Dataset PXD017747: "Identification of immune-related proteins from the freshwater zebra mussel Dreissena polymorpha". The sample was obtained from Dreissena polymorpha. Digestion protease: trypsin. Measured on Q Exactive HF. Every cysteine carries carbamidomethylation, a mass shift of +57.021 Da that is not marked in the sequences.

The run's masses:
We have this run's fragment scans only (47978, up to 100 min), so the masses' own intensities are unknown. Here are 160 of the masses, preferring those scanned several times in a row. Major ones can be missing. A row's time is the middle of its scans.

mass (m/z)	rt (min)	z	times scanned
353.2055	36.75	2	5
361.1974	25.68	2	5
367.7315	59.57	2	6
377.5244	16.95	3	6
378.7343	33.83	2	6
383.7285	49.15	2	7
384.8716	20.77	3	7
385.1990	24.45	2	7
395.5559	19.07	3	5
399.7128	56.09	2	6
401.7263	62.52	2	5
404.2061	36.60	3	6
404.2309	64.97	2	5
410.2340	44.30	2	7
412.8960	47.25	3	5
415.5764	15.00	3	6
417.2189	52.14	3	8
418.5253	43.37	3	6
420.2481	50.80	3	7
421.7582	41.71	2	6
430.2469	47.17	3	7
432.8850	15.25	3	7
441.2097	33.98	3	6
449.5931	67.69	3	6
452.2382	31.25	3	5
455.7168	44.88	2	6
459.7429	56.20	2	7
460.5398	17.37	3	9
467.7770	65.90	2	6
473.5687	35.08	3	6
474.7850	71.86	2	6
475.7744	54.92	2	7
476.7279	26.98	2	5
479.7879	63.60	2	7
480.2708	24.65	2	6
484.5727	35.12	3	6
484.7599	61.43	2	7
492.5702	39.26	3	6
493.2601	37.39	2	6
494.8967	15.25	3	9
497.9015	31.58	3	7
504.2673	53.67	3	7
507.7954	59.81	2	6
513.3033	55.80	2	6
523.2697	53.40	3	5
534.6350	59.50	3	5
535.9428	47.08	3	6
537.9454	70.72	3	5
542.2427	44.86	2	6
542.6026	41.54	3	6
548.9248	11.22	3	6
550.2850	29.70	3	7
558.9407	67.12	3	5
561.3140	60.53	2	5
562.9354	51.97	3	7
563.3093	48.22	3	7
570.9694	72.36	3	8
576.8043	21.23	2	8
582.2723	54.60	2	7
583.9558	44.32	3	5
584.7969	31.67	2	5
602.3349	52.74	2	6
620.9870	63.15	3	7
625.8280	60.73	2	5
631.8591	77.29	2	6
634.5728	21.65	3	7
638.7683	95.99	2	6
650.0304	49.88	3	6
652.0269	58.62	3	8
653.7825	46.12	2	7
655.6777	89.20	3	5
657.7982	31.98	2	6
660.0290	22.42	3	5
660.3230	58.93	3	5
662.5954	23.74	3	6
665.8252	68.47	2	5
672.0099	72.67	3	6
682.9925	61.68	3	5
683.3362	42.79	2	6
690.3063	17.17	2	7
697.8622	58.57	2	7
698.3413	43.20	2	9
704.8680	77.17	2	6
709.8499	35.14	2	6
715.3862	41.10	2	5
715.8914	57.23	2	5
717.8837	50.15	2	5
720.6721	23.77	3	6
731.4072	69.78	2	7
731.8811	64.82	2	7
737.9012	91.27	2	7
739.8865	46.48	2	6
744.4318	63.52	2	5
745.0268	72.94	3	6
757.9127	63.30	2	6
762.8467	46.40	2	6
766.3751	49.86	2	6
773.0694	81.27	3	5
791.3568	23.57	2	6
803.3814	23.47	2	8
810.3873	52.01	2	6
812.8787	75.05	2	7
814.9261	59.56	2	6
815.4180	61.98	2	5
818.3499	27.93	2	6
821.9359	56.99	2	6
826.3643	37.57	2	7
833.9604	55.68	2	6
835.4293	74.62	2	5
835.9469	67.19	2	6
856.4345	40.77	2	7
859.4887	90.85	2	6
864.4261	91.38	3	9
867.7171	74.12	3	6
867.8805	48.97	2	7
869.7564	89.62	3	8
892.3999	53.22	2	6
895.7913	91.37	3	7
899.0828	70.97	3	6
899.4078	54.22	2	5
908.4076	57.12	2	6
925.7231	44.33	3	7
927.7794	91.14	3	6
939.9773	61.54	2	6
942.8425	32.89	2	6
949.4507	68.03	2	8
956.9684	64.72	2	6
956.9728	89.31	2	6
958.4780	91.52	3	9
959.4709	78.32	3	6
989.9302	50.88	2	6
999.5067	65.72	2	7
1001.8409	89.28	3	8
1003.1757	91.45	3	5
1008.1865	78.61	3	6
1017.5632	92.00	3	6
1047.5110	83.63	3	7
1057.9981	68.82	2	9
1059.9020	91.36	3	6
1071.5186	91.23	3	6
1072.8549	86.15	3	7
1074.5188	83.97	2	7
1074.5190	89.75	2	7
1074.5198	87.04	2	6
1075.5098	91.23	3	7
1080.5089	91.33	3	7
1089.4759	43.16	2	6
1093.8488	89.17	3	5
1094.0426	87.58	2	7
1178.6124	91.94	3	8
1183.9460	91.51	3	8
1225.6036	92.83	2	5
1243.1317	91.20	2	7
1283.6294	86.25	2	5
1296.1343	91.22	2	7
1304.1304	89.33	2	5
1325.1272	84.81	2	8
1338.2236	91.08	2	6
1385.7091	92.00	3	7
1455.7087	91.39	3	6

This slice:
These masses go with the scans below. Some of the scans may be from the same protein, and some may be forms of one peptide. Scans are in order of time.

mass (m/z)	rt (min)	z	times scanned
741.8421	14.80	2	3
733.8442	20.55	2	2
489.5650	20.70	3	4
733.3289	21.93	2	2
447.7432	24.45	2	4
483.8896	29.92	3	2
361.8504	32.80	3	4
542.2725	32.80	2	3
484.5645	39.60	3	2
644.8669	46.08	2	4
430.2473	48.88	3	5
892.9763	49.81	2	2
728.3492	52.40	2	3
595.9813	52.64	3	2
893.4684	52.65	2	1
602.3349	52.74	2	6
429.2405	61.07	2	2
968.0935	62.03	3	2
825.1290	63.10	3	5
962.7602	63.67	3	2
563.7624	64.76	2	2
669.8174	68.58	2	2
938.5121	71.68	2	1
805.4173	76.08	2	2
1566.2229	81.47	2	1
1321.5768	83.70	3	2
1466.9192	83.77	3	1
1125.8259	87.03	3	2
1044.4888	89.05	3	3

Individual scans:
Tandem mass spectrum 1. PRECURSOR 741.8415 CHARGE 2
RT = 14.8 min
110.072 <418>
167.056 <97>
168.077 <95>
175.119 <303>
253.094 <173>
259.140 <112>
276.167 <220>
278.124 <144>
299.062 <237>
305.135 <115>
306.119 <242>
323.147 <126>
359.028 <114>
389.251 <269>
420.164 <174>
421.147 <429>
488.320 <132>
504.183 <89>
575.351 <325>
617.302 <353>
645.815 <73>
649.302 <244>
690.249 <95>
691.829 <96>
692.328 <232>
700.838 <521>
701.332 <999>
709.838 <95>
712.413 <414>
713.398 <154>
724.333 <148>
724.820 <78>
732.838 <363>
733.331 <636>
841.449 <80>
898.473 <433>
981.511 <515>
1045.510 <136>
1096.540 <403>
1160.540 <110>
Best candidate: QGHDM[+15.9949]GEHSVITR
Confidence: confident, 99%
Other possibilities: none found
Source protein: Reelin (DPMN_131701, A0A9D4FR46)
Peaks accounted for: 175.119 y(1); 276.167 y(2); 389.251 y(3); 488.320 y(4); 575.351 y(5); 712.413 y(6); 841.449 y(7); 898.473 y(8); 1045.510 y(9); 1160.540 y(10); 649.302 y(11)(2+); 323.147 b(3); 259.140 y(2)-NH3; 981.511 y(9)-CH4SO; 1096.540 y(10)-CH4SO; 617.302 y(11)-CH4SO(2+); 168.077 b(2)-H2O; 305.135 b(3)-H2O; 306.119 b(3)-NH3; 420.164 b(4)-H2O; 421.147 b(4)-NH3; 709.838 precursor-CH4SO(2+); 732.838 precursor-H2O(2+); 733.331 precursor-NH3(2+); 253.094 internal-HD; 110.072 immonium H

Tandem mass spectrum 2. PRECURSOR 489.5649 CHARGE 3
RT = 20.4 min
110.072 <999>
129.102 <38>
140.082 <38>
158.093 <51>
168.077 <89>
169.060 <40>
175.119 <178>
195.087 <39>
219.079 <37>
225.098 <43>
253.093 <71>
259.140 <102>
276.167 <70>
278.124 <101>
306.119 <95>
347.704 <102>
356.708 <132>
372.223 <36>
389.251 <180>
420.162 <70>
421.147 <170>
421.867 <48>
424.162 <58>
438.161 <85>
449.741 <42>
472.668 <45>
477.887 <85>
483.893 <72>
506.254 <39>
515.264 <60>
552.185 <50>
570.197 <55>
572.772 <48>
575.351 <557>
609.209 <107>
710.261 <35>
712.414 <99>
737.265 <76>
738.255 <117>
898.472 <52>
Compared with scan 1, this peptide measures about 16.00 Da lighter. Shared peaks include that scan's y(1), y(2), y(3), y(5), y(6) and y(8).
Best candidate: QGHDMGEHSVITR
Confidence: confident, 99%
Other possibilities: none found
Source protein: Reelin (DPMN_131701, A0A9D4FR46)
Peaks accounted for: 175.119 y(1); 276.167 y(2); 389.251 y(3); 575.351 y(5); 712.414 y(6); 356.708 y(6)(2+); 898.472 y(8); 449.741 y(8)(2+); 515.264 y(9)(2+); 572.772 y(10)(2+); 259.140 y(2)-NH3; 372.223 y(3)-NH3; 347.704 y(6)-H2O(2+); 506.254 y(9)-H2O(2+); 168.077 b(2)-H2O; 169.060 b(2)-NH3; 306.119 b(3)-NH3; 420.162 b(4)-H2O; 421.147 b(4)-NH3; 552.185 b(5)-NH3; 609.209 b(6)-NH3; 737.265 b(7)-H2O; 738.255 b(7)-NH3; 438.161 b(8)-NH3(2+); 158.093 a(2); 483.893 precursor-NH3(3+); 195.087 internal-GH; 225.098 internal-HS; 253.093 internal-HD; 110.072 immonium H

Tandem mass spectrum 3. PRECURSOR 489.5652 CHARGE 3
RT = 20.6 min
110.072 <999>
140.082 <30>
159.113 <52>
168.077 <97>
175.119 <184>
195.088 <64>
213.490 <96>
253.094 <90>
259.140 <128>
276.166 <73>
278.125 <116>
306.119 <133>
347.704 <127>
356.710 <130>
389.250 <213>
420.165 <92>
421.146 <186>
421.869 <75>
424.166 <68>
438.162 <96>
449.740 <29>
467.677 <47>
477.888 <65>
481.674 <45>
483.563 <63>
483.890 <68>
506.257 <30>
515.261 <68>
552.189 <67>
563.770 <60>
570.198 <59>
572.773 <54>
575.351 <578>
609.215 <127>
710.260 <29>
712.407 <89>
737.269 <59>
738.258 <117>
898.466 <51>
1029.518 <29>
The same precursor as scan 2 and at about the same time. Recurring here: scan 2's y(3), y(5), y(6), y(6)(2+), y(8), y(8)(2+), y(9)(2+) and y(10)(2+).
Best candidate: QGHDMGEHSVITR
Confidence: confident, 99%
Other possibilities: none found
Source protein: Reelin (DPMN_131701, A0A9D4FR46)
Peaks accounted for: 175.119 y(1); 276.166 y(2); 389.250 y(3); 575.351 y(5); 712.407 y(6); 356.710 y(6)(2+); 898.466 y(8); 449.740 y(8)(2+); 1029.518 y(9); 515.261 y(9)(2+); 572.773 y(10)(2+); 259.140 y(2)-NH3; 347.704 y(6)-H2O(2+); 506.257 y(9)-H2O(2+); 563.770 y(10)-H2O(2+); 168.077 b(2)-H2O; 306.119 b(3)-NH3; 420.165 b(4)-H2O; 421.146 b(4)-NH3; 552.189 b(5)-NH3; 609.215 b(6)-NH3; 737.269 b(7)-H2O; 738.258 b(7)-NH3; 438.162 b(8)-NH3(2+); 481.674 b(9)-NH3(2+); 483.563 precursor-H2O(3+); 483.890 precursor-NH3(3+); 195.088 internal-GH; 253.094 internal-HD; 110.072 immonium H

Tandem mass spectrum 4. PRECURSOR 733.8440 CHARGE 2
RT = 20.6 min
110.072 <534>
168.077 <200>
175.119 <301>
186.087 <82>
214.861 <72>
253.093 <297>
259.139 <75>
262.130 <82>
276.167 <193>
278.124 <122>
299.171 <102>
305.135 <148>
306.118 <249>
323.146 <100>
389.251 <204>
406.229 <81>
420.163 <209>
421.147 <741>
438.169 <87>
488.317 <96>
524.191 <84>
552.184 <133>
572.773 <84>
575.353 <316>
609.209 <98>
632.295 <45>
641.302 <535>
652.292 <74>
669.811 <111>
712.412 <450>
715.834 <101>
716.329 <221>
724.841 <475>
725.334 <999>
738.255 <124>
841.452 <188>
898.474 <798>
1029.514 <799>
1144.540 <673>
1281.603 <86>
The same neutral mass as scan 3, at another charge and at about the same time. Shared peaks include scan 3's y(1), y(2), y(3), y(5), y(6), y(8), y(9) and y(10)(2+).
Best candidate: QGHDMGEHSVITR
Confidence: confident, 99%
Other possibilities: none found
Source protein: Reelin (DPMN_131701, A0A9D4FR46)
Peaks accounted for: 175.119 y(1); 276.167 y(2); 389.251 y(3); 488.317 y(4); 575.353 y(5); 712.412 y(6); 841.452 y(7); 898.474 y(8); 1029.514 y(9); 1144.540 y(10); 572.773 y(10)(2+); 1281.603 y(11); 641.302 y(11)(2+); 669.811 y(12)(2+); 186.087 b(2); 323.146 b(3); 438.169 b(4); 259.139 y(2)-NH3; 632.295 y(11)-H2O(2+); 168.077 b(2)-H2O; 305.135 b(3)-H2O; 306.118 b(3)-NH3; 420.163 b(4)-H2O; 421.147 b(4)-NH3; 552.184 b(5)-NH3; 609.209 b(6)-NH3; 738.255 b(7)-NH3; 724.841 precursor-H2O(2+); 725.334 precursor-NH3(2+); 253.093 internal-HD; 110.072 immonium H

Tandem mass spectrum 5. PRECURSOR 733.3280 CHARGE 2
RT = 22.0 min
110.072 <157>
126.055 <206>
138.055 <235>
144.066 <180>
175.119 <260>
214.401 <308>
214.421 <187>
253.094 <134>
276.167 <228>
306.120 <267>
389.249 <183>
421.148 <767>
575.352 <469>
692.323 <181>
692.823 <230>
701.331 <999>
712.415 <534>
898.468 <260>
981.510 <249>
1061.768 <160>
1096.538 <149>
Relative to scan 1, the neutral mass is about 17.03 Da lighter. The peaks in common include scan 1's y(1), y(2), y(3), y(5), y(6) and y(8). Shifted by that mass: scan 1's b(3) to 306.120.
Best candidate: [-17.0265]-QGHDM[+15.9949]GEHSVITR
Confidence: confident, 99%
Other possibilities: none found
Source protein: Reelin (DPMN_131701, A0A9D4FR46)
Peaks accounted for: 175.119 y(1); 276.167 y(2); 389.249 y(3); 575.352 y(5); 712.415 y(6); 898.468 y(8); 306.120 b(3); 421.148 b(4); 981.510 y(9)-CH4SO; 1096.538 y(10)-CH4SO; 701.331 precursor-CH4SO(2+); 253.094 internal-HD; 110.072 immonium H

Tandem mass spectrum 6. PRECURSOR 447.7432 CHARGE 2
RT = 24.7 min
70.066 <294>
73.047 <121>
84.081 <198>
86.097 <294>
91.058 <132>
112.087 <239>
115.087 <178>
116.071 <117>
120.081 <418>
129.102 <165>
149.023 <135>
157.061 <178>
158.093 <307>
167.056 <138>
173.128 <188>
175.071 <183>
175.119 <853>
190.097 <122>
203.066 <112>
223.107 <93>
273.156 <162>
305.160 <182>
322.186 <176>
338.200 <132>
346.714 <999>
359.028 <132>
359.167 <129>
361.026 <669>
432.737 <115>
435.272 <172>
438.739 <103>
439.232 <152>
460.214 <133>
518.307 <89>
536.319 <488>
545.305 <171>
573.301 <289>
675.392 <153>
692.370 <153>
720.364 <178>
Best candidate: SDRTIFR
Confidence: confident, 99%
Other possibilities: none found
Source protein: Reelin (DPMN_131701, A0A9D4FR46)
Peaks accounted for: 175.119 y(1); 322.186 y(2); 435.272 y(3); 536.319 y(4); 346.714 y(5)(2+); 203.066 b(2); 359.167 b(3); 460.214 b(4); 573.301 b(5); 720.364 b(6); 158.093 y(1)-NH3; 305.160 y(2)-NH3; 518.307 y(4)-H2O; 675.392 y(5)-NH3; 338.200 y(5)-NH3(2+); 175.071 a(2); 545.305 a(5); 692.370 a(6); 438.739 precursor-H2O(2+); 439.232 precursor-NH3(2+); 86.097 immonium L/I; 112.087 immonium R-NH3; 120.081 immonium F

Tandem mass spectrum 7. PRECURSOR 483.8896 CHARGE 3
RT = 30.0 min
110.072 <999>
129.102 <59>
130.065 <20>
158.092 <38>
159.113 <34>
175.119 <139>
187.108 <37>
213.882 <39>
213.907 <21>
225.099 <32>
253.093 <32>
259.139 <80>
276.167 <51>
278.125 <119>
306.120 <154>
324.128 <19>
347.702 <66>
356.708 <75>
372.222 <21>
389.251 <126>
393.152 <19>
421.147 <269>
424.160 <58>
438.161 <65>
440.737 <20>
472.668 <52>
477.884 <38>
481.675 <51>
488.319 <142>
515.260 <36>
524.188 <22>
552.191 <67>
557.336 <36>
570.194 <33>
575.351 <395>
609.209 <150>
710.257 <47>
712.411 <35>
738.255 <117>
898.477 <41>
Relative to scan 5, this peptide measures about 15.99 Da lighter. The peaks in common include that scan's b(3), b(4), y(1), y(2), y(3), y(5), y(6) and y(8).
Best candidate: [-17.0265]-QGHDMGEHSVITR
Confidence: confident, 99%
Other possibilities: none found
Source protein: Reelin (DPMN_131701, A0A9D4FR46)
Peaks accounted for: 175.119 y(1); 276.167 y(2); 389.251 y(3); 488.319 y(4); 575.351 y(5); 712.411 y(6); 356.708 y(6)(2+); 898.477 y(8); 515.260 y(9)(2+); 306.120 b(3); 421.147 b(4); 552.191 b(5); 609.209 b(6); 738.255 b(7); 438.161 b(8)(2+); 481.675 b(9)(2+); 158.092 y(1)-NH3; 259.139 y(2)-NH3; 372.222 y(3)-NH3; 557.336 y(5)-H2O; 347.702 y(6)-H2O(2+); 440.737 y(8)-H2O(2+); 472.668 b(9)-H2O(2+); 278.125 a(3); 393.152 a(4); 710.257 a(7); 477.884 precursor-H2O(3+); 159.113 internal-SV-CO; 187.108 internal-SV; 225.099 internal-HS; 253.093 internal-HD; 324.128 internal-GEH; 110.072 immonium H

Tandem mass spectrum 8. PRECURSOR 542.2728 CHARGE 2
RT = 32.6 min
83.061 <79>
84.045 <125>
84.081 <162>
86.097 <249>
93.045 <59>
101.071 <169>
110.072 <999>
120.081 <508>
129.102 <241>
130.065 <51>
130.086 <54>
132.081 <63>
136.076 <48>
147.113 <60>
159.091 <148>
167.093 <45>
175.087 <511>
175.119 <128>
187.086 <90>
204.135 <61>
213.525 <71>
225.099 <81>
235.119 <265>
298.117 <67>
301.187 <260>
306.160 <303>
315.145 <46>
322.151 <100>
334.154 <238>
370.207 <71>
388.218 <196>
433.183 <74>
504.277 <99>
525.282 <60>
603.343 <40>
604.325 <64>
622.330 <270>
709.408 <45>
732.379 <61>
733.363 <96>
Best candidate: FWQPHSPGK
Confidence: confident, 99%
Other possibilities: none found
Source protein: Reelin (DPMN_131701, A0A9D4FR46)
Peaks accounted for: 147.113 y(1); 204.135 y(2); 301.187 y(3); 388.218 y(4); 525.282 y(5); 622.330 y(6); 334.154 b(2); 129.102 y(1)-H2O; 130.086 y(1)-NH3; 370.207 y(4)-H2O; 604.325 y(6)-H2O; 732.379 y(7)-H2O; 733.363 y(7)-NH3; 306.160 a(2); 225.099 internal-HS; 235.119 internal-PH; 315.145 internal-WQ; 322.151 internal-PHS; 84.045 immonium Q-NH3; 84.081 immonium K-NH3; 101.071 immonium Q; 110.072 immonium H; 120.081 immonium F; 159.091 immonium W

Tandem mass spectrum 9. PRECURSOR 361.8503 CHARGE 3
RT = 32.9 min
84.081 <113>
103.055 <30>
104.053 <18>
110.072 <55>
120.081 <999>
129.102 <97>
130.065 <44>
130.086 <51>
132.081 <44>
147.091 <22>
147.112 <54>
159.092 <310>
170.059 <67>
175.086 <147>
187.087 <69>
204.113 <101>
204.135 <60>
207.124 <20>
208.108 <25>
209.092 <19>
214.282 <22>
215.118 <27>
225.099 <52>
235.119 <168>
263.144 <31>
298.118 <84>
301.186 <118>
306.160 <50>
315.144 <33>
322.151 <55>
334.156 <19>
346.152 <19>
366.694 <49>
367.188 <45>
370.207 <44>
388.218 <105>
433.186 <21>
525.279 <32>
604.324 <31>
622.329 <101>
Same neutral mass as scan 8, in a different charge state and at about the same time. Recurring here: scan 8's b(2), y(1), y(2), y(3), y(4), y(5) and y(6).
Best candidate: FWQPHSPGK
Confidence: confident, 99%
Other possibilities: none found
Source protein: Reelin (DPMN_131701, A0A9D4FR46)
Peaks accounted for: 147.112 y(1); 204.135 y(2); 301.186 y(3); 388.218 y(4); 525.279 y(5); 263.144 y(5)(2+); 622.329 y(6); 334.156 b(2); 129.102 y(1)-H2O; 130.086 y(1)-NH3; 370.207 y(4)-H2O; 604.324 y(6)-H2O; 366.694 y(7)-H2O(2+); 367.188 y(7)-NH3(2+); 306.160 a(2); 207.124 internal-PH-CO; 225.099 internal-HS; 235.119 internal-PH; 315.144 internal-WQ; 322.151 internal-PHS; 84.081 immonium K-NH3; 110.072 immonium H; 120.081 immonium F; 159.092 immonium W

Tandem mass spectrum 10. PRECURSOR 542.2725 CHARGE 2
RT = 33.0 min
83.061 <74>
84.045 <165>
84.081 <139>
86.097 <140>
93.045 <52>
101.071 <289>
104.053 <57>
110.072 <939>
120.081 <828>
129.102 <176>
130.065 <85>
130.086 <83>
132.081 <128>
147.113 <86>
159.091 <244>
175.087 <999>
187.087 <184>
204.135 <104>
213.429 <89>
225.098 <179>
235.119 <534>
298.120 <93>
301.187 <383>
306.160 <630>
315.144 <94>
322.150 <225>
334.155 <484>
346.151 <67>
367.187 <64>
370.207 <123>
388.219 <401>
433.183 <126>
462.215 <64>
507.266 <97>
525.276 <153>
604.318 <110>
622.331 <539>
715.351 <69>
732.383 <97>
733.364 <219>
The same precursor as scan 8 and at about the same time. Shared peaks include that scan's b(2), y(1), y(2), y(3), y(4), y(5) and y(6).
Best candidate: FWQPHSPGK
Confidence: confident, 99%
Other possibilities: none found
Source protein: Reelin (DPMN_131701, A0A9D4FR46)
Peaks accounted for: 147.113 y(1); 204.135 y(2); 301.187 y(3); 388.219 y(4); 525.276 y(5); 622.331 y(6); 334.155 b(2); 462.215 b(3); 129.102 y(1)-H2O; 130.086 y(1)-NH3; 370.207 y(4)-H2O; 507.266 y(5)-H2O; 604.318 y(6)-H2O; 732.383 y(7)-H2O; 733.364 y(7)-NH3; 367.187 y(7)-NH3(2+); 306.160 a(2); 225.098 internal-HS; 235.119 internal-PH; 315.144 internal-WQ; 322.150 internal-PHS; 84.045 immonium Q-NH3; 84.081 immonium K-NH3; 101.071 immonium Q; 110.072 immonium H; 120.081 immonium F; 159.091 immonium W

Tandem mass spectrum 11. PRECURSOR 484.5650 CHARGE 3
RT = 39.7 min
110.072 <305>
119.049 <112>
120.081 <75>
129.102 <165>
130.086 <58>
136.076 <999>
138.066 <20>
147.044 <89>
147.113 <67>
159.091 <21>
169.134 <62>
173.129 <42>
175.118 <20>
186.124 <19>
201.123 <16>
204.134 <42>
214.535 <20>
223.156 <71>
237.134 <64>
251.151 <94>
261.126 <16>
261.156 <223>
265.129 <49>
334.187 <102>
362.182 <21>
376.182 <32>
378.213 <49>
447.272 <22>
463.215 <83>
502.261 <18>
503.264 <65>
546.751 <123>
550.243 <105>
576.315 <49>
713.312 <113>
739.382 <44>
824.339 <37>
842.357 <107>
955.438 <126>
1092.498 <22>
Best candidate: YPVHLEYSSDGGK
Confidence: confident, 99%
Other possibilities: none found
Source protein: Reelin (DPMN_131701, A0A9D4FR46)
Peaks accounted for: 147.113 y(1); 204.134 y(2); 261.156 y(3); 376.182 y(4); 463.215 y(5); 550.243 y(6); 713.312 y(7); 842.357 y(8); 955.438 y(9); 1092.498 y(10); 546.751 y(10)(2+); 261.126 b(2); 739.382 b(6); 129.102 y(1)-H2O; 130.086 y(1)-NH3; 186.124 y(2)-H2O; 824.339 y(8)-H2O; 223.156 internal-HL-CO; 237.134 internal-VH; 251.151 internal-HL; 334.187 internal-PVH; 447.272 internal-PVHL; 576.315 internal-PVHLE; 110.072 immonium H; 136.076 immonium Y

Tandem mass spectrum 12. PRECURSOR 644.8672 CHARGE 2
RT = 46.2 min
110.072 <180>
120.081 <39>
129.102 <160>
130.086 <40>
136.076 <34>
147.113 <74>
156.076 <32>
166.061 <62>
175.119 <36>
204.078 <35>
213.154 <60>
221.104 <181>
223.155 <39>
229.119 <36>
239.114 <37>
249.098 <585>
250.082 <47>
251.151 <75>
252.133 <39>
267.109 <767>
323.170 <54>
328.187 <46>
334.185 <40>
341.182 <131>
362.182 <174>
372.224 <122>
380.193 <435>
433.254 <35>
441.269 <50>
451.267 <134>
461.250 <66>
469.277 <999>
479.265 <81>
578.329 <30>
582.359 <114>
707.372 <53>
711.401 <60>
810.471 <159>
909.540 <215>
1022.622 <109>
Best candidate: EHIVVELPPGAK
Confidence: confident, 99%
Other possibilities: none found
Source protein: Reelin (DPMN_131701, A0A9D4FR46)
Peaks accounted for: 147.113 y(1); 372.224 y(4); 469.277 y(5); 582.359 y(6); 711.401 y(7); 810.471 y(8); 909.540 y(9); 1022.622 y(10); 267.109 b(2); 380.193 b(3); 479.265 b(4); 578.329 b(5); 707.372 b(6); 129.102 y(1)-H2O; 130.086 y(1)-NH3; 249.098 b(2)-H2O; 362.182 b(3)-H2O; 461.250 b(4)-H2O; 239.114 a(2); 451.267 a(4); 223.155 internal-HI-CO; 229.119 internal-VE; 251.151 internal-HI; 252.133 internal-PPG; 323.170 internal-PPGA; 328.187 internal-VVE; 441.269 internal-IVVE; 110.072 immonium H

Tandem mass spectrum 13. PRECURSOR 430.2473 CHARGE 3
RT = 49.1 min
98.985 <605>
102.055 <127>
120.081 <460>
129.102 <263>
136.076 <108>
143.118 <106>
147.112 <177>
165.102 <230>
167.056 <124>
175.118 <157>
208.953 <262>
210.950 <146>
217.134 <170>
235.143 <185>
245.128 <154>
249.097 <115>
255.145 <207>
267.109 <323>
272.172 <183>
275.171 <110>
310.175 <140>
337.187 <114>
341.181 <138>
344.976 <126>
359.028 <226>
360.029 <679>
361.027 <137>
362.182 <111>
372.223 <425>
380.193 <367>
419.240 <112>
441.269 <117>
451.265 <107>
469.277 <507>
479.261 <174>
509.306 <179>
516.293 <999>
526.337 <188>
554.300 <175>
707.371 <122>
The same neutral mass as scan 12, at another charge, but 3 min later. The peaks in common include that scan's b(2), b(3), b(4), b(6), y(1), y(4) and y(5).
Best candidate: EHIVVELPPGAK
Confidence: confident, 99%
Other possibilities: none found
Source protein: Reelin (DPMN_131701, A0A9D4FR46)
Peaks accounted for: 147.112 y(1); 275.171 y(3); 372.223 y(4); 469.277 y(5); 235.143 y(5)(2+); 267.109 b(2); 380.193 b(3); 479.261 b(4); 707.371 b(6); 129.102 y(1)-H2O; 249.097 b(2)-H2O; 362.182 b(3)-H2O; 102.055 a(1); 451.265 a(4); 441.269 internal-IVVE

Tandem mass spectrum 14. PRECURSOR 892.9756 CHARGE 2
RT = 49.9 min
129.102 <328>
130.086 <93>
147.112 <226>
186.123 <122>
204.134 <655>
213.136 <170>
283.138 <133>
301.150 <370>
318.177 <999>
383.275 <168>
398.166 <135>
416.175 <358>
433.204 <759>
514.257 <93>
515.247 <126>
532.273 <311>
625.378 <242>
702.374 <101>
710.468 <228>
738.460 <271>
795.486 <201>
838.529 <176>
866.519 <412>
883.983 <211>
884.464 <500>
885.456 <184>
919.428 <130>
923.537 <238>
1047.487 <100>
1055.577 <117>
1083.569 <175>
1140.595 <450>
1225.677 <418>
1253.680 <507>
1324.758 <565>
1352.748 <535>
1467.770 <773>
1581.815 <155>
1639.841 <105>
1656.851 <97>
Best candidate: RILGGQLGAGCGLVDNGK
Confidence: confident, 99%
Other possibilities: none found
Source protein: Reelin (DPMN_131701, A0A9D4FR46)
Peaks accounted for: 147.112 y(1); 204.134 y(2); 318.177 y(3); 433.204 y(4); 532.273 y(5); 702.374 y(7); 919.428 y(9); 1047.487 y(11); 383.275 b(3); 625.378 b(6); 738.460 b(7); 795.486 b(8); 866.519 b(9); 923.537 b(10); 1083.569 b(11); 1140.595 b(12); 1253.680 b(13); 1352.748 b(14); 1467.770 b(15); 1581.815 b(16); 129.102 y(1)-H2O; 130.086 y(1)-NH3; 186.123 y(2)-H2O; 301.150 y(3)-NH3; 416.175 y(4)-NH3; 514.257 y(5)-H2O; 515.247 y(5)-NH3; 710.468 a(7); 838.529 a(9); 1055.577 a(11); 1225.677 a(13); 1324.758 a(14); 884.464 precursor-NH3(2+)

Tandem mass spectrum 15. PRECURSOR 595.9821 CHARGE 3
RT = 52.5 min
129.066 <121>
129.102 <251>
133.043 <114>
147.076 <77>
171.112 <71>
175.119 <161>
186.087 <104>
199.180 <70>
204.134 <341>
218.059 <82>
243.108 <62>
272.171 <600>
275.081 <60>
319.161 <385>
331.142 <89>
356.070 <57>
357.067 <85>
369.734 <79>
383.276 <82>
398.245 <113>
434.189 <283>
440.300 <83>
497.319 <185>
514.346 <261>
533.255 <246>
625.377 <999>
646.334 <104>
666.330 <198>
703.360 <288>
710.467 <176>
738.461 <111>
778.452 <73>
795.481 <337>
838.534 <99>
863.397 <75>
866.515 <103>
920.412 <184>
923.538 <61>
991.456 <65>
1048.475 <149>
Compared with scan 14, this peptide measures about 0.99 Da heavier. The peaks in common include scan 14's b(3), b(6), b(7), b(8), b(9), b(10) and y(2). Moved by the same mass: that scan's y(3) to 319.161, y(4) to 434.189, y(5) to 533.255, y(7) to 703.360, y(9) to 920.412.
Best candidate: RILGGQLGAGCGLVDN[+0.9840]GK
Confidence: confident, 99%
Other possibilities: none found
Source protein: Reelin (DPMN_131701, A0A9D4FR46)
Peaks accounted for: 204.134 y(2); 319.161 y(3); 434.189 y(4); 533.255 y(5); 646.334 y(6); 703.360 y(7); 863.397 y(8); 920.412 y(9); 991.456 y(10); 1048.475 y(11); 383.276 b(3); 440.300 b(4); 497.319 b(5); 625.377 b(6); 738.461 b(7); 369.734 b(7)(2+); 795.481 b(8); 398.245 b(8)(2+); 866.515 b(9); 923.538 b(10); 129.102 y(1)-H2O; 778.452 b(8)-NH3; 710.467 a(7); 129.066 internal-GA; 171.112 internal-LG; 186.087 internal-GQ; 218.059 internal-GC; 243.108 internal-GGQ; 275.081 internal-GCG; 331.142 internal-CGL; 133.043 immonium C(cam)

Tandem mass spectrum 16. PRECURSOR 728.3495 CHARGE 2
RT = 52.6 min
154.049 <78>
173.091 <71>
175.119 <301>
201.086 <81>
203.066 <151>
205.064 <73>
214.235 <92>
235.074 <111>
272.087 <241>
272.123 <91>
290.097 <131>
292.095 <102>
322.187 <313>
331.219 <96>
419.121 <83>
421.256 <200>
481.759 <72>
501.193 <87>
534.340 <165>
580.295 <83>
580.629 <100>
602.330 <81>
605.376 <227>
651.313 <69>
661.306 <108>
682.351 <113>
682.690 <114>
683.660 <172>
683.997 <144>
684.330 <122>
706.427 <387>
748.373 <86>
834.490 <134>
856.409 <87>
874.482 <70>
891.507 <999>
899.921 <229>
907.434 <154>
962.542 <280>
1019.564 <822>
Best candidate: SDSM[+15.9949]GAGQTALVFR
Confidence: confident, 99%
Other possibilities: none found
Source protein: Reelin (DPMN_131701, A0A9D4FR46)
Peaks accounted for: 175.119 y(1); 322.187 y(2); 421.256 y(3); 534.340 y(4); 605.376 y(5); 706.427 y(6); 834.490 y(7); 891.507 y(8); 962.542 y(9); 1019.564 y(10); 203.066 b(2); 290.097 b(3); 874.482 y(8)-NH3; 272.087 b(3)-H2O; 419.121 b(4)-H2O; 501.193 b(6)-CH4SO; 173.091 internal-TA; 205.064 internal-M[+15.9949]G; 235.074 internal-SM[+15.9949]; 292.095 internal-SM[+15.9949]G

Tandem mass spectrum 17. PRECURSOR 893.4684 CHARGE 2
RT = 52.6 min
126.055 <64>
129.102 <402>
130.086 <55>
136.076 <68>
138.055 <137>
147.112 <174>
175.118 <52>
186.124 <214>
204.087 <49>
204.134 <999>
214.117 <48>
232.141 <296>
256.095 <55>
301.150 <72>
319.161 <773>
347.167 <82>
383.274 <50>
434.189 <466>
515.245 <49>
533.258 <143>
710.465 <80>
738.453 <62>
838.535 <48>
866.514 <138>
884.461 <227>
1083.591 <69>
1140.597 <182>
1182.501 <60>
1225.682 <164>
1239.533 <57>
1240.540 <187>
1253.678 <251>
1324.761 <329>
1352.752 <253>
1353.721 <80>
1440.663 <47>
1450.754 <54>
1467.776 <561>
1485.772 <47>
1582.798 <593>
The same neutral mass as scan 15, in a different charge state and at about the same time. The peaks in common include scan 15's b(3), b(7), b(9), y(2), y(3), y(4) and y(5).
Best candidate: RILGGQLGAGCGLVDN[+0.9840]GK
Confidence: confident, 99%
Other possibilities: none found
Source protein: Reelin (DPMN_131701, A0A9D4FR46)
Peaks accounted for: 147.112 y(1); 204.134 y(2); 319.161 y(3); 434.189 y(4); 533.258 y(5); 383.274 b(3); 738.453 b(7); 866.514 b(9); 1140.597 b(12); 1253.678 b(13); 1352.752 b(14); 1467.776 b(15); 1582.798 b(16); 129.102 y(1)-H2O; 130.086 y(1)-NH3; 186.124 y(2)-H2O; 301.150 y(3)-H2O; 515.245 y(5)-H2O; 1450.754 b(15)-NH3; 710.465 a(7); 1225.682 a(13); 884.461 precursor-H2O(2+)

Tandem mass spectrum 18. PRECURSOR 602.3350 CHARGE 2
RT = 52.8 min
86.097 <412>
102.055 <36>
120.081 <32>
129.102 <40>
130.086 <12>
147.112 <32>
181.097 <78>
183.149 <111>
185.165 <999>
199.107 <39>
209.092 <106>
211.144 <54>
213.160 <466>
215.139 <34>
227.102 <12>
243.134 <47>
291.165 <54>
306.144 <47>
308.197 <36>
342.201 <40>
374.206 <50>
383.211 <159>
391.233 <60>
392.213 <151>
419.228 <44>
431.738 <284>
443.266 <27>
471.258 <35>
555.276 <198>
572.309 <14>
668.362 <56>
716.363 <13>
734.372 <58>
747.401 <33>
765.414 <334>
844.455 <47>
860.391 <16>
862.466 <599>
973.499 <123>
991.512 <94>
Best candidate: VIEPPLYTGSK
Confidence: confident, 99%
Other possibilities: none found
Source protein: Reelin (DPMN_131701, A0A9D4FR46)
Peaks accounted for: 147.112 y(1); 291.165 y(3); 392.213 y(4); 555.276 y(5); 668.362 y(6); 765.414 y(7); 383.211 y(7)(2+); 862.466 y(8); 431.738 y(8)(2+); 991.512 y(9); 213.160 b(2); 342.201 b(3); 129.102 y(1)-H2O; 130.086 y(1)-NH3; 374.206 y(4)-H2O; 747.401 y(7)-H2O; 844.455 y(8)-H2O; 973.499 y(9)-H2O; 185.165 a(2); 183.149 internal-PL-CO; 199.107 internal-EP-CO; 209.092 internal-EP-H2O; 211.144 internal-PL; 215.139 internal-IE-CO; 227.102 internal-EP; 243.134 internal-IE; 308.197 internal-PPL; 471.258 internal-PPLY; 572.309 internal-PPLYT; 86.097 immonium L/I; 102.055 immonium E

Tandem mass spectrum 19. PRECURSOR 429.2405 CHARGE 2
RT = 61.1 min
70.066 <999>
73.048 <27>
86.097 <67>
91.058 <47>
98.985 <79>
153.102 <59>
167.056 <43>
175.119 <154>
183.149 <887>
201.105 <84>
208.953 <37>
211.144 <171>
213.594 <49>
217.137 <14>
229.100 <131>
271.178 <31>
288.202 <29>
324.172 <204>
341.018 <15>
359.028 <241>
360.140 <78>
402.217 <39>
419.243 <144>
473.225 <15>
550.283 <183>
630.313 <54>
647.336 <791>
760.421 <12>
Best candidate: PLPMMLR
Confidence: confident, 99%
Other possibilities: none found
Source protein: Reelin (DPMN_131701, A0A9D4FR46)
Peaks accounted for: 175.119 y(1); 288.202 y(2); 419.243 y(3); 550.283 y(4); 647.336 y(5); 324.172 y(5)(2+); 760.421 y(6); 211.144 b(2); 271.178 y(2)-NH3; 402.217 y(3)-NH3; 630.313 y(5)-NH3; 183.149 a(2); 201.105 internal-PM-CO; 229.100 internal-PM; 360.140 internal-PMM; 473.225 internal-LPMM; 70.066 immonium P; 86.097 immonium L/I

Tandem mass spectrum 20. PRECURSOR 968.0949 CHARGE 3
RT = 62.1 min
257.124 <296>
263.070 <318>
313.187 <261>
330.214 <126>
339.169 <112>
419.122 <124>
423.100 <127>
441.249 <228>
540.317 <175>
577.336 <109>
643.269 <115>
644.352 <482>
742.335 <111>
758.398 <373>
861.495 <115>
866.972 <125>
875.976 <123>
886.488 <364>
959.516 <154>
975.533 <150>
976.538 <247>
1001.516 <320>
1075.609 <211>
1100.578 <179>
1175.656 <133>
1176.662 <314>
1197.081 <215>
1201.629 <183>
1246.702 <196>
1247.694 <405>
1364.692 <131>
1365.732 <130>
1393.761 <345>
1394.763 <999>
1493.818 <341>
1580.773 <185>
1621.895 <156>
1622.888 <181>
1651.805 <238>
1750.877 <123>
Best candidate: M[+15.9949]DCSPNMYHVASEYTVDKNPVWSR
Confidence: confident, 99%
Other possibilities: none found
Source protein: a variant or close relative of Reelin (DPMN_131701, A0A9D4FR46)
Peaks accounted for: 644.352 y(5); 758.398 y(6); 886.488 y(7); 1001.516 y(8); 1100.578 y(9); 1201.629 y(10); 1364.692 y(11); 1580.773 y(13); 1651.805 y(14); 1750.877 y(15); 1197.081 y(20)(2+); 263.070 b(2); 423.100 b(3); 643.269 internal-PNMYH; 742.335 internal-PNMYHV
Further peaks fit a co-eluting peptide: ALQQVFATVNGARPYAVK/2 at m/z 967.04, with 313.187 b(3); 441.249 b(4); 540.317 b(5); 577.336 y(5); 861.495 y(8); 975.533 y(9); 1175.656 y(11); 1393.761 y(13)

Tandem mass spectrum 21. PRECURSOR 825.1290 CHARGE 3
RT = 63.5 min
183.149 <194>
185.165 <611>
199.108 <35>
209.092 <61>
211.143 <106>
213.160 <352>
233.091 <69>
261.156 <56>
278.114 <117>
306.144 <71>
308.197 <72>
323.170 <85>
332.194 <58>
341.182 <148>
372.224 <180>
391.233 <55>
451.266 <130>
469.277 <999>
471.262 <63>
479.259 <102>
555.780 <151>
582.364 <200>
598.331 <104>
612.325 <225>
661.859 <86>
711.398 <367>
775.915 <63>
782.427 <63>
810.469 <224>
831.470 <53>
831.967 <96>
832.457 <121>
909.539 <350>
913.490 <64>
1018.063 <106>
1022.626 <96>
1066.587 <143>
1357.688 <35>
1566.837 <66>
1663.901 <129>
Against scan 13, the neutral mass is about 1184.65 Da heavier. Recurring here: scan 13's y(4) and y(5). Moved by the same mass: scan 13's b(4) to 1663.901 (b(15) here).
Best candidate: VIEPPLYTGSKEHIVVELPPGAK
Confidence: confident, 99%
Other possibilities: none found
Source protein: Reelin (DPMN_131701, A0A9D4FR46)
Peaks accounted for: 372.224 y(4); 469.277 y(5); 582.364 y(6); 711.398 y(7); 810.469 y(8); 909.539 y(9); 1022.626 y(10); 831.470 y(16)(2+); 1018.063 y(19)(2+); 1066.587 y(20)(2+); 213.160 b(2); 1663.901 b(15); 832.457 b(15)(2+); 185.165 a(2); 183.149 internal-PL-CO; 211.143 internal-PL; 308.197 internal-PPL; 323.170 internal-PPGA; 471.262 internal-PPLY; 479.259 internal-EHIV; 831.967 y(16)(2+) isotope

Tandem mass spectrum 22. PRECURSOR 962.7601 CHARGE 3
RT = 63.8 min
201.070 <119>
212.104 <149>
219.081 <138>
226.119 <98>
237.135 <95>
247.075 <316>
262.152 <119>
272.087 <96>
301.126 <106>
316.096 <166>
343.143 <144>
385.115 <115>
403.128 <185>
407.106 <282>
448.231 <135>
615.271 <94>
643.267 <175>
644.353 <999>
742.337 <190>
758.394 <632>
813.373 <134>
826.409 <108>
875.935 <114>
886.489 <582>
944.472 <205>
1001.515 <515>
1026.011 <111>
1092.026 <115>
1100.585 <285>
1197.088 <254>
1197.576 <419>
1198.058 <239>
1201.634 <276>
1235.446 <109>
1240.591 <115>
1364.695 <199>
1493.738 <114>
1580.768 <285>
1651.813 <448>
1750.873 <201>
Compared with scan 20, the neutral mass is about 16.00 Da lighter. The peaks in common include that scan's y(7), y(8), y(9), y(10), y(11), y(13), y(14) and y(15). Moved by the same mass: scan 20's b(3) to 407.106.
Best candidate: MDCSPNMYHVASEYTVDKNPVWSR
Confidence: confident, 99%
Other possibilities: none found
Source protein: a variant or close relative of Reelin (DPMN_131701, A0A9D4FR46)
Peaks accounted for: 262.152 y(2); 448.231 y(3); 644.353 y(5); 758.394 y(6); 886.489 y(7); 1001.515 y(8); 1100.585 y(9); 1201.634 y(10); 1364.695 y(11); 1493.738 y(12); 1580.768 y(13); 1651.813 y(14); 826.409 y(14)(2+); 1750.873 y(15); 875.935 y(15)(2+); 944.472 y(16)(2+); 1026.011 y(17)(2+); 1240.591 y(21)(2+); 247.075 b(2); 407.106 b(3); 219.081 a(2); 212.104 internal-PN; 237.135 internal-HV; 343.143 internal-PNM; 643.267 internal-PNMYH; 742.337 internal-PNMYHV

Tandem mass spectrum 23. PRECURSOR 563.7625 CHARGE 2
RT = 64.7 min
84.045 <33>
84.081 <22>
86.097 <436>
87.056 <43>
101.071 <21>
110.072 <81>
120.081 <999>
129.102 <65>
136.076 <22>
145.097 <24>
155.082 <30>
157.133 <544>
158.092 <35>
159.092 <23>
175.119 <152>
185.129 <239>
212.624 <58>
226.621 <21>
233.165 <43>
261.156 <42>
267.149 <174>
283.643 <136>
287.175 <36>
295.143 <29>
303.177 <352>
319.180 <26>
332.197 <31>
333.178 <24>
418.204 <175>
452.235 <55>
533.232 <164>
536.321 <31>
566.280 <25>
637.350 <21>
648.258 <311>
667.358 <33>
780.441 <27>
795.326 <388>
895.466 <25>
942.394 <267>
Best candidate: ALFFDDDGAR
Confidence: confident, 99%
Other possibilities: none found
Source protein: Reelin (DPMN_131701, A0A9D4FR46)
Peaks accounted for: 175.119 y(1); 303.177 y(3); 418.204 y(4); 533.232 y(5); 648.258 y(6); 795.326 y(7); 942.394 y(8); 185.129 b(2); 332.197 b(3); 158.092 y(1)-NH3; 157.133 a(2); 267.149 internal-FF-CO; 295.143 internal-FF; 86.097 immonium L/I; 120.081 immonium F

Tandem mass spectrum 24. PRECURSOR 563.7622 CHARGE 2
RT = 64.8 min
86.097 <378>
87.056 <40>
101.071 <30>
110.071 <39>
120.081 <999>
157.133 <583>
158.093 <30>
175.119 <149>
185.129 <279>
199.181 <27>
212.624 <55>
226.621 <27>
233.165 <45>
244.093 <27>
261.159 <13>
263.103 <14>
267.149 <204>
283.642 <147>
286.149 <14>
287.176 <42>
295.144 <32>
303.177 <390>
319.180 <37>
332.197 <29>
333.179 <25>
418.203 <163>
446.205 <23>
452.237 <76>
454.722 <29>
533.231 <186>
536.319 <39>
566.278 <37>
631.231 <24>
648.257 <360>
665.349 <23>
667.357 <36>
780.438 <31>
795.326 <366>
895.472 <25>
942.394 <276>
The same precursor as scan 23 and at about the same time. Recurring here: that scan's b(3), y(1), y(3), y(4), y(5), y(6), y(7) and y(8).
Best candidate: ALFFDDDGAR
Confidence: confident, 99%
Other possibilities: none found
Source protein: Reelin (DPMN_131701, A0A9D4FR46)
Peaks accounted for: 175.119 y(1); 303.177 y(3); 418.203 y(4); 533.231 y(5); 648.257 y(6); 795.326 y(7); 942.394 y(8); 185.129 b(2); 332.197 b(3); 158.093 y(1)-NH3; 286.149 y(3)-NH3; 631.231 y(6)-NH3; 157.133 a(2); 233.165 internal-LF-CO; 244.093 internal-DGA; 261.159 internal-LF; 263.103 internal-FD; 267.149 internal-FF-CO; 295.144 internal-FF; 86.097 immonium L/I; 120.081 immonium F

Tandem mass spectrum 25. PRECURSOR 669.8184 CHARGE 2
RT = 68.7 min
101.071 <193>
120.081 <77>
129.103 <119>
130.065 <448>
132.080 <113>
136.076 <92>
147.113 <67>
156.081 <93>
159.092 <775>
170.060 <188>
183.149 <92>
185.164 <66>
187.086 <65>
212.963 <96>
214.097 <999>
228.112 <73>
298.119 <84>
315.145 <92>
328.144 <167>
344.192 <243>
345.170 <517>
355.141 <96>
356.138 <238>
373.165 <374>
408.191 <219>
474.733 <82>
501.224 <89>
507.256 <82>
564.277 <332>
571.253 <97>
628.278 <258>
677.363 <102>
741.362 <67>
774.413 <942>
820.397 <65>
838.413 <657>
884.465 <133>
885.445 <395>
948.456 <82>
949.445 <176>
Best candidate: WWQPLGYGGM[+15.9949]K
Confidence: confident, 99%
Other possibilities: none found
Source protein: Reelin (DPMN_131701, A0A9D4FR46)
Peaks accounted for: 147.113 y(1); 408.191 y(4); 571.253 y(5); 628.278 y(6); 741.362 y(7); 838.413 y(8); 373.165 b(2); 501.224 b(3); 129.103 y(1)-H2O; 344.192 y(4)-CH4SO; 507.256 y(5)-CH4SO; 564.277 y(6)-CH4SO; 677.363 y(7)-CH4SO; 774.413 y(8)-CH4SO; 949.445 y(9)-NH3; 345.170 a(2); 101.071 immonium Q; 136.076 immonium Y; 159.092 immonium W

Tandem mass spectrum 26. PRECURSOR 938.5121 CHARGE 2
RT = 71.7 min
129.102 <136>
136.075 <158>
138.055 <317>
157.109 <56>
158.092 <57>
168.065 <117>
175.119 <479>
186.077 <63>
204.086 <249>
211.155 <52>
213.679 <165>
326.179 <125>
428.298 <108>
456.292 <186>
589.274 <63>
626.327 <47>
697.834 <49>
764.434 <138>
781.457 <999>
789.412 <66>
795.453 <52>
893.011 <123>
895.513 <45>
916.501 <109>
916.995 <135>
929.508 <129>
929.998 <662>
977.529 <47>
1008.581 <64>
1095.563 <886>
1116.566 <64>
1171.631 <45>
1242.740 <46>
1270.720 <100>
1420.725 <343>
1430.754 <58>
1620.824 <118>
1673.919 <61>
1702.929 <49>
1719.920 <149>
Best candidate: RVSIPLDNLYVCGTLR
Confidence: confident, 99%
Other possibilities: none found
Source protein: Reelin (DPMN_131701, A0A9D4FR46)
Peaks accounted for: 175.119 y(1); 1095.563 y(9); 1420.725 y(12); 1620.824 y(14); 1719.920 y(15); 456.292 b(4); 781.457 b(7); 895.513 b(8); 1008.581 b(9); 1171.631 b(10); 1270.720 b(11); 1430.754 b(12); 157.109 y(1)-H2O; 158.092 y(1)-NH3; 589.274 y(5)-NH3; 326.179 b(3)-NH3; 764.434 b(7)-NH3; 428.298 a(4); 929.508 precursor-H2O(2+); 929.998 precursor-NH3(2+); 136.075 immonium Y

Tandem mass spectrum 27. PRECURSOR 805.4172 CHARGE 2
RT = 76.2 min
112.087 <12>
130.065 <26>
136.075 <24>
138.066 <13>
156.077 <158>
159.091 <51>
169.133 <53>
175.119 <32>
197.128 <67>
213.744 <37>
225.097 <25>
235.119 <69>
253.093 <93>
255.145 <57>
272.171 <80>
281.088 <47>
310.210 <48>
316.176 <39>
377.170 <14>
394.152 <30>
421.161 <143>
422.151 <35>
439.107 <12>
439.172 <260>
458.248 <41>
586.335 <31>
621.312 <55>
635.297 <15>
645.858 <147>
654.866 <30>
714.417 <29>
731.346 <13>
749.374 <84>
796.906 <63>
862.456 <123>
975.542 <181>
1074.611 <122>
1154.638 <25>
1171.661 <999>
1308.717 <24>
Best candidate: WDHPVLLQYWPR
Confidence: confident, 99%
Other possibilities: none found
Source protein: Reelin (DPMN_131701, A0A9D4FR46)
Peaks accounted for: 175.119 y(1); 272.171 y(2); 458.248 y(3); 621.312 y(4); 749.374 y(5); 862.456 y(6); 975.542 y(7); 1074.611 y(8); 1171.661 y(9); 586.335 y(9)(2+); 1308.717 y(10); 654.866 y(10)(2+); 439.172 b(3); 635.297 b(5); 255.145 y(2)-NH3; 1154.638 y(9)-NH3; 421.161 b(3)-H2O; 796.906 precursor-NH3(2+); 169.133 internal-PV-CO; 197.128 internal-PV; 225.097 internal-DH-CO; 235.119 internal-HP; 253.093 internal-DH; 310.210 internal-PVL; 714.417 internal-PVLLQY; 112.087 immonium R-NH3; 136.075 immonium Y; 159.091 immonium W

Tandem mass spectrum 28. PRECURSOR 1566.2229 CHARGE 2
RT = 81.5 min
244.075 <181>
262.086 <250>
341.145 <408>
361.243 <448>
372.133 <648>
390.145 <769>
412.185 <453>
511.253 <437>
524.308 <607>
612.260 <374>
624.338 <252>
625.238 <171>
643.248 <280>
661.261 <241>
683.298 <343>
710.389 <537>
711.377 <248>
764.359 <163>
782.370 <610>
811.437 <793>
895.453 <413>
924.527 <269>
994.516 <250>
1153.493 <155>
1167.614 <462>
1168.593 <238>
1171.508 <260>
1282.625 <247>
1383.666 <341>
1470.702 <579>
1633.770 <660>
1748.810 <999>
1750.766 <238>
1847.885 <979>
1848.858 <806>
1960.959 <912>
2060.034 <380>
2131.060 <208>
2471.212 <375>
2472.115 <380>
Best candidate: CTQPSSPNEAVIVDYSTDNEITWYTLK
Confidence: confident, 99%
Other possibilities: none found
Source protein: Reelin (DPMN_131701, A0A9D4FR46)
Peaks accounted for: 361.243 y(3); 524.308 y(4); 710.389 y(5); 811.437 y(6); 924.527 y(7); 1167.614 y(9); 1282.625 y(10); 1470.702 y(12); 1633.770 y(13); 1847.885 y(15); 1960.959 y(16); 2060.034 y(17); 2131.060 y(18); 2471.212 y(21); 262.086 b(2); 390.145 b(3); 661.261 b(6); 1171.508 b(11); 1383.666 b(13); 1748.810 b(16); 244.075 b(2)-H2O; 372.133 b(3)-H2O; 643.248 b(6)-H2O; 1153.493 b(11)-H2O; 341.145 internal-PNE; 412.185 internal-PNEA; 511.253 internal-PNEAV; 612.260 internal-PSSPNE; 624.338 internal-PNEAVI

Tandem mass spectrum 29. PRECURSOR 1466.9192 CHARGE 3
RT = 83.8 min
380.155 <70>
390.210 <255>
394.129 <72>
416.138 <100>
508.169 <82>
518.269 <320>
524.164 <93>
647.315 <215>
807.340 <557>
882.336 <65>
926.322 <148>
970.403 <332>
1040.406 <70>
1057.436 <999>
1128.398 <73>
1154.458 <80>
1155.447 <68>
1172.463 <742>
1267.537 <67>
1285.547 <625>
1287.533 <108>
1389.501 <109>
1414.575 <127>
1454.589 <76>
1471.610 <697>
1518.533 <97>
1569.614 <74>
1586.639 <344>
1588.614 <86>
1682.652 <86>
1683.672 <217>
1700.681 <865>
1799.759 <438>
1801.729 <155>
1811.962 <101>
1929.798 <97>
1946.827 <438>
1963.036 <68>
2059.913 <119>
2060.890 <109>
Best candidate: MMMNPSSM[+15.9949]SDNFESGTSDTSWLFVNDGELDSYCEQNTR
Confidence: likely, 80%
Other possibilities: MMM[+15.9949]NPSSMSDNFESGTSDTSWLFVNDGELDSYCEQNTR [unlikely, 5%]; MM[+15.9949]MNPSSMSDNFESGTSDTSWLFVNDGELDSYCEQNTR [unlikely, 5%]
Source protein: Reelin (DPMN_131701, A0A9D4FR46)
Peaks accounted for, assuming the first: 390.210 y(3); 518.269 y(4); 647.315 y(5); 807.340 y(6); 970.403 y(7); 1057.436 y(8); 1172.463 y(9); 1285.547 y(10); 1414.575 y(11); 1471.610 y(12); 1586.639 y(13); 1700.681 y(14); 1799.759 y(15); 1946.827 y(16); 2059.913 y(17); 394.129 b(3); 508.169 b(4); 926.322 b(8); 1389.501 b(12); 1518.533 b(13); 1040.406 y(8)-NH3; 1154.458 y(9)-H2O; 1155.447 y(9)-NH3; 1267.537 y(10)-H2O; 1454.589 y(12)-NH3; 1569.614 y(13)-NH3; 1682.652 y(14)-H2O; 1683.672 y(14)-NH3; 1929.798 y(16)-NH3; 1801.729 y(31)-H2O(2+); 416.138 internal-NDGE

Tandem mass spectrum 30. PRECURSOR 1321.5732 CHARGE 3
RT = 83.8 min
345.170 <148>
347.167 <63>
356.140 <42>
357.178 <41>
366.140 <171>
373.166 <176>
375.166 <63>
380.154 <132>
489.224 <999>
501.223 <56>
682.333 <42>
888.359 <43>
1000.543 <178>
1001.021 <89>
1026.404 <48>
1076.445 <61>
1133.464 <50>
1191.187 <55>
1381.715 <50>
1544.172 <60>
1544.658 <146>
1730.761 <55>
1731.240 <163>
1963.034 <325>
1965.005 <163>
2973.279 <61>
Best candidate: WWQPGGYPYNFALDDVYIGPPCTDNCNRN[+0.9840]GPCR selected as M+2
Confidence: possible, 55%
Other possibilities: none found
Source protein: Reelin (DPMN_131701, A0A9D4FR46), if the peptide is right
Peaks accounted for: 489.224 y(4); 888.359 y(15)(2+); 1133.464 y(19)(2+); 1730.761 y(30)(2+); 373.166 b(2); 501.223 b(3); 345.170 a(2); 375.166 internal-PYN

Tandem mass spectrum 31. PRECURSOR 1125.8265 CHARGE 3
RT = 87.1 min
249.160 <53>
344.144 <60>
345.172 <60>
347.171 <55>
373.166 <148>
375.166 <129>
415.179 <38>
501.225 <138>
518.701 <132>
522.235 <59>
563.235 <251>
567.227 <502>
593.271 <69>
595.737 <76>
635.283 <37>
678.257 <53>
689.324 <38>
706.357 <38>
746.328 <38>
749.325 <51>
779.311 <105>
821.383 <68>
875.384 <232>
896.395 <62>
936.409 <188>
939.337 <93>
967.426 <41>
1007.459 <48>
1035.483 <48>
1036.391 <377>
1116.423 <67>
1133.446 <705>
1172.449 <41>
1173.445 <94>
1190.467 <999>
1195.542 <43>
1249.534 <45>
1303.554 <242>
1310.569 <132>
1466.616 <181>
Best candidate: WWQPGGYPYNFALDDVYIGPPCTDNCNR
Confidence: probable, 90%
Other possibilities: none found
Source protein: Reelin (DPMN_131701, A0A9D4FR46)
Peaks accounted for: 563.235 y(4); 678.257 y(5); 779.311 y(6); 939.337 y(7); 1036.391 y(8); 518.701 y(8)(2+); 1133.446 y(9); 567.227 y(9)(2+); 1190.467 y(10); 595.737 y(10)(2+); 1303.554 y(11); 1466.616 y(12); 373.166 b(2); 501.225 b(3); 875.384 b(7); 1249.534 b(10); 1116.423 y(9)-NH3; 1172.449 y(10)-H2O; 1173.445 y(10)-NH3; 345.172 a(2); 344.144 internal-LDD; 375.166 internal-PYN; 522.235 internal-PYNF; 593.271 internal-PYNFA; 635.283 internal-PGGYPY; 706.357 internal-PYNFAL

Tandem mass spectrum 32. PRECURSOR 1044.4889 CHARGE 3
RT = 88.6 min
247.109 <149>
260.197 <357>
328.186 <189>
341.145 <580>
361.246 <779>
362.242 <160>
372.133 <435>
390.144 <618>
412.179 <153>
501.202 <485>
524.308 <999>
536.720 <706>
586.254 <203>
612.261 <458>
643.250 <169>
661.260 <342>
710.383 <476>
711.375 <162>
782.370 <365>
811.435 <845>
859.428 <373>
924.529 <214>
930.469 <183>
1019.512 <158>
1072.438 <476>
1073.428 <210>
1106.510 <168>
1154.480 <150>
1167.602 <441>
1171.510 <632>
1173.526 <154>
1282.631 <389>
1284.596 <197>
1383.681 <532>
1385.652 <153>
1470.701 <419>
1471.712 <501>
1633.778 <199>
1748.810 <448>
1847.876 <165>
Same neutral mass as scan 28, in a different charge state, but 7 min later. Recurring here: scan 28's y(5), y(6), y(7), y(9), y(10), y(12), y(13) and y(15).
Best candidate: CTQPSSPNEAVIVDYSTDNEITWYTLK
Confidence: confident, 99%
Other possibilities: none found
Source protein: Reelin (DPMN_131701, A0A9D4FR46)
Peaks accounted for: 260.197 y(2); 361.246 y(3); 524.308 y(4); 710.383 y(5); 811.435 y(6); 924.529 y(7); 1167.602 y(9); 1282.631 y(10); 1470.701 y(12); 1633.778 y(13); 1847.876 y(15); 390.144 b(3); 661.260 b(6); 1072.438 b(10); 1171.510 b(11); 1284.596 b(12); 1383.681 b(13); 1748.810 b(16); 372.133 b(3)-H2O; 643.250 b(6)-H2O; 1154.480 b(11)-NH3; 328.186 internal-IVD; 341.145 internal-PNE; 612.261 internal-PSSPNE; 1471.712 y(12) isotope

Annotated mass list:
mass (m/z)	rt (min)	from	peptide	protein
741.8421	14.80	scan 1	QGHDM[+15.9949]GEHSVITR	Reelin (A0A9D4FR46)
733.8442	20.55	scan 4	QGHDMGEHSVITR	Reelin (A0A9D4FR46)
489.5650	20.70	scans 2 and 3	QGHDMGEHSVITR	Reelin (A0A9D4FR46)
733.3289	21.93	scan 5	[-17.0265]-QGHDM[+15.9949]GEHSVITR	Reelin (A0A9D4FR46)
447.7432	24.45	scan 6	SDRTIFR	Reelin (A0A9D4FR46)
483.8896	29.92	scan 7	[-17.0265]-QGHDMGEHSVITR	Reelin (A0A9D4FR46)
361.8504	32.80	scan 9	FWQPHSPGK	Reelin (A0A9D4FR46)
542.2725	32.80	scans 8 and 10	FWQPHSPGK	Reelin (A0A9D4FR46)
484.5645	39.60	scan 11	YPVHLEYSSDGGK	Reelin (A0A9D4FR46)
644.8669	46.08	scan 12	EHIVVELPPGAK	Reelin (A0A9D4FR46)
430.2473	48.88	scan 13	EHIVVELPPGAK	Reelin (A0A9D4FR46)
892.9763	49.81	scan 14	RILGGQLGAGCGLVDNGK	Reelin (A0A9D4FR46)
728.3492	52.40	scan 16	SDSM[+15.9949]GAGQTALVFR	Reelin (A0A9D4FR46)
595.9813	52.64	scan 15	RILGGQLGAGCGLVDN[+0.9840]GK	Reelin (A0A9D4FR46)
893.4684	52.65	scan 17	RILGGQLGAGCGLVDN[+0.9840]GK	Reelin (A0A9D4FR46)
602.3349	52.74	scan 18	VIEPPLYTGSK	Reelin (A0A9D4FR46)
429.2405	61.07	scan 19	PLPMMLR	Reelin (A0A9D4FR46)
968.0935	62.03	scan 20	M[+15.9949]DCSPNMYHVASEYTVDKNPVWSR	a variant or close relative of Reelin (A0A9D4FR46)
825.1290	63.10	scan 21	VIEPPLYTGSKEHIVVELPPGAK	Reelin (A0A9D4FR46)
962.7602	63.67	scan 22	MDCSPNMYHVASEYTVDKNPVWSR	a variant or close relative of Reelin (A0A9D4FR46)
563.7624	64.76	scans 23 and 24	ALFFDDDGAR	Reelin (A0A9D4FR46)
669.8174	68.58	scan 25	WWQPLGYGGM[+15.9949]K	Reelin (A0A9D4FR46)
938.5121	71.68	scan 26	RVSIPLDNLYVCGTLR	Reelin (A0A9D4FR46)
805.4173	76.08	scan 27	WDHPVLLQYWPR	Reelin (A0A9D4FR46)
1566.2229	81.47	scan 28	CTQPSSPNEAVIVDYSTDNEITWYTLK	Reelin (A0A9D4FR46)
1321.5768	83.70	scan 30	WWQPGGYPYNFALDDVYIGPPCTDNCNRN[+0.9840]GPCR selected as M+2 (uncertain)	Reelin (A0A9D4FR46), if the peptide is right
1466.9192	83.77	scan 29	MMMNPSSM[+15.9949]SDNFESGTSDTSWLFVNDGELDSYCEQNTR (site uncertain)	Reelin (A0A9D4FR46)
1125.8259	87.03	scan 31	WWQPGGYPYNFALDDVYIGPPCTDNCNR	Reelin (A0A9D4FR46)
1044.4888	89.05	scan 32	CTQPSSPNEAVIVDYSTDNEITWYTLK	Reelin (A0A9D4FR46)

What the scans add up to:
- Scans 1, 2, 3, 4, 5, 6, 7, 8, 9, 10, 11, 12, 13, 14, 15, 16, 17, 18, 19, 20, 21, 22, 23, 24, 25, 26, 27, 28, 29, 31 and 32: 18 peptides of Reelin (DPMN_131701, A0A9D4FR46) or of its close relatives. Scan 30 may belong here too.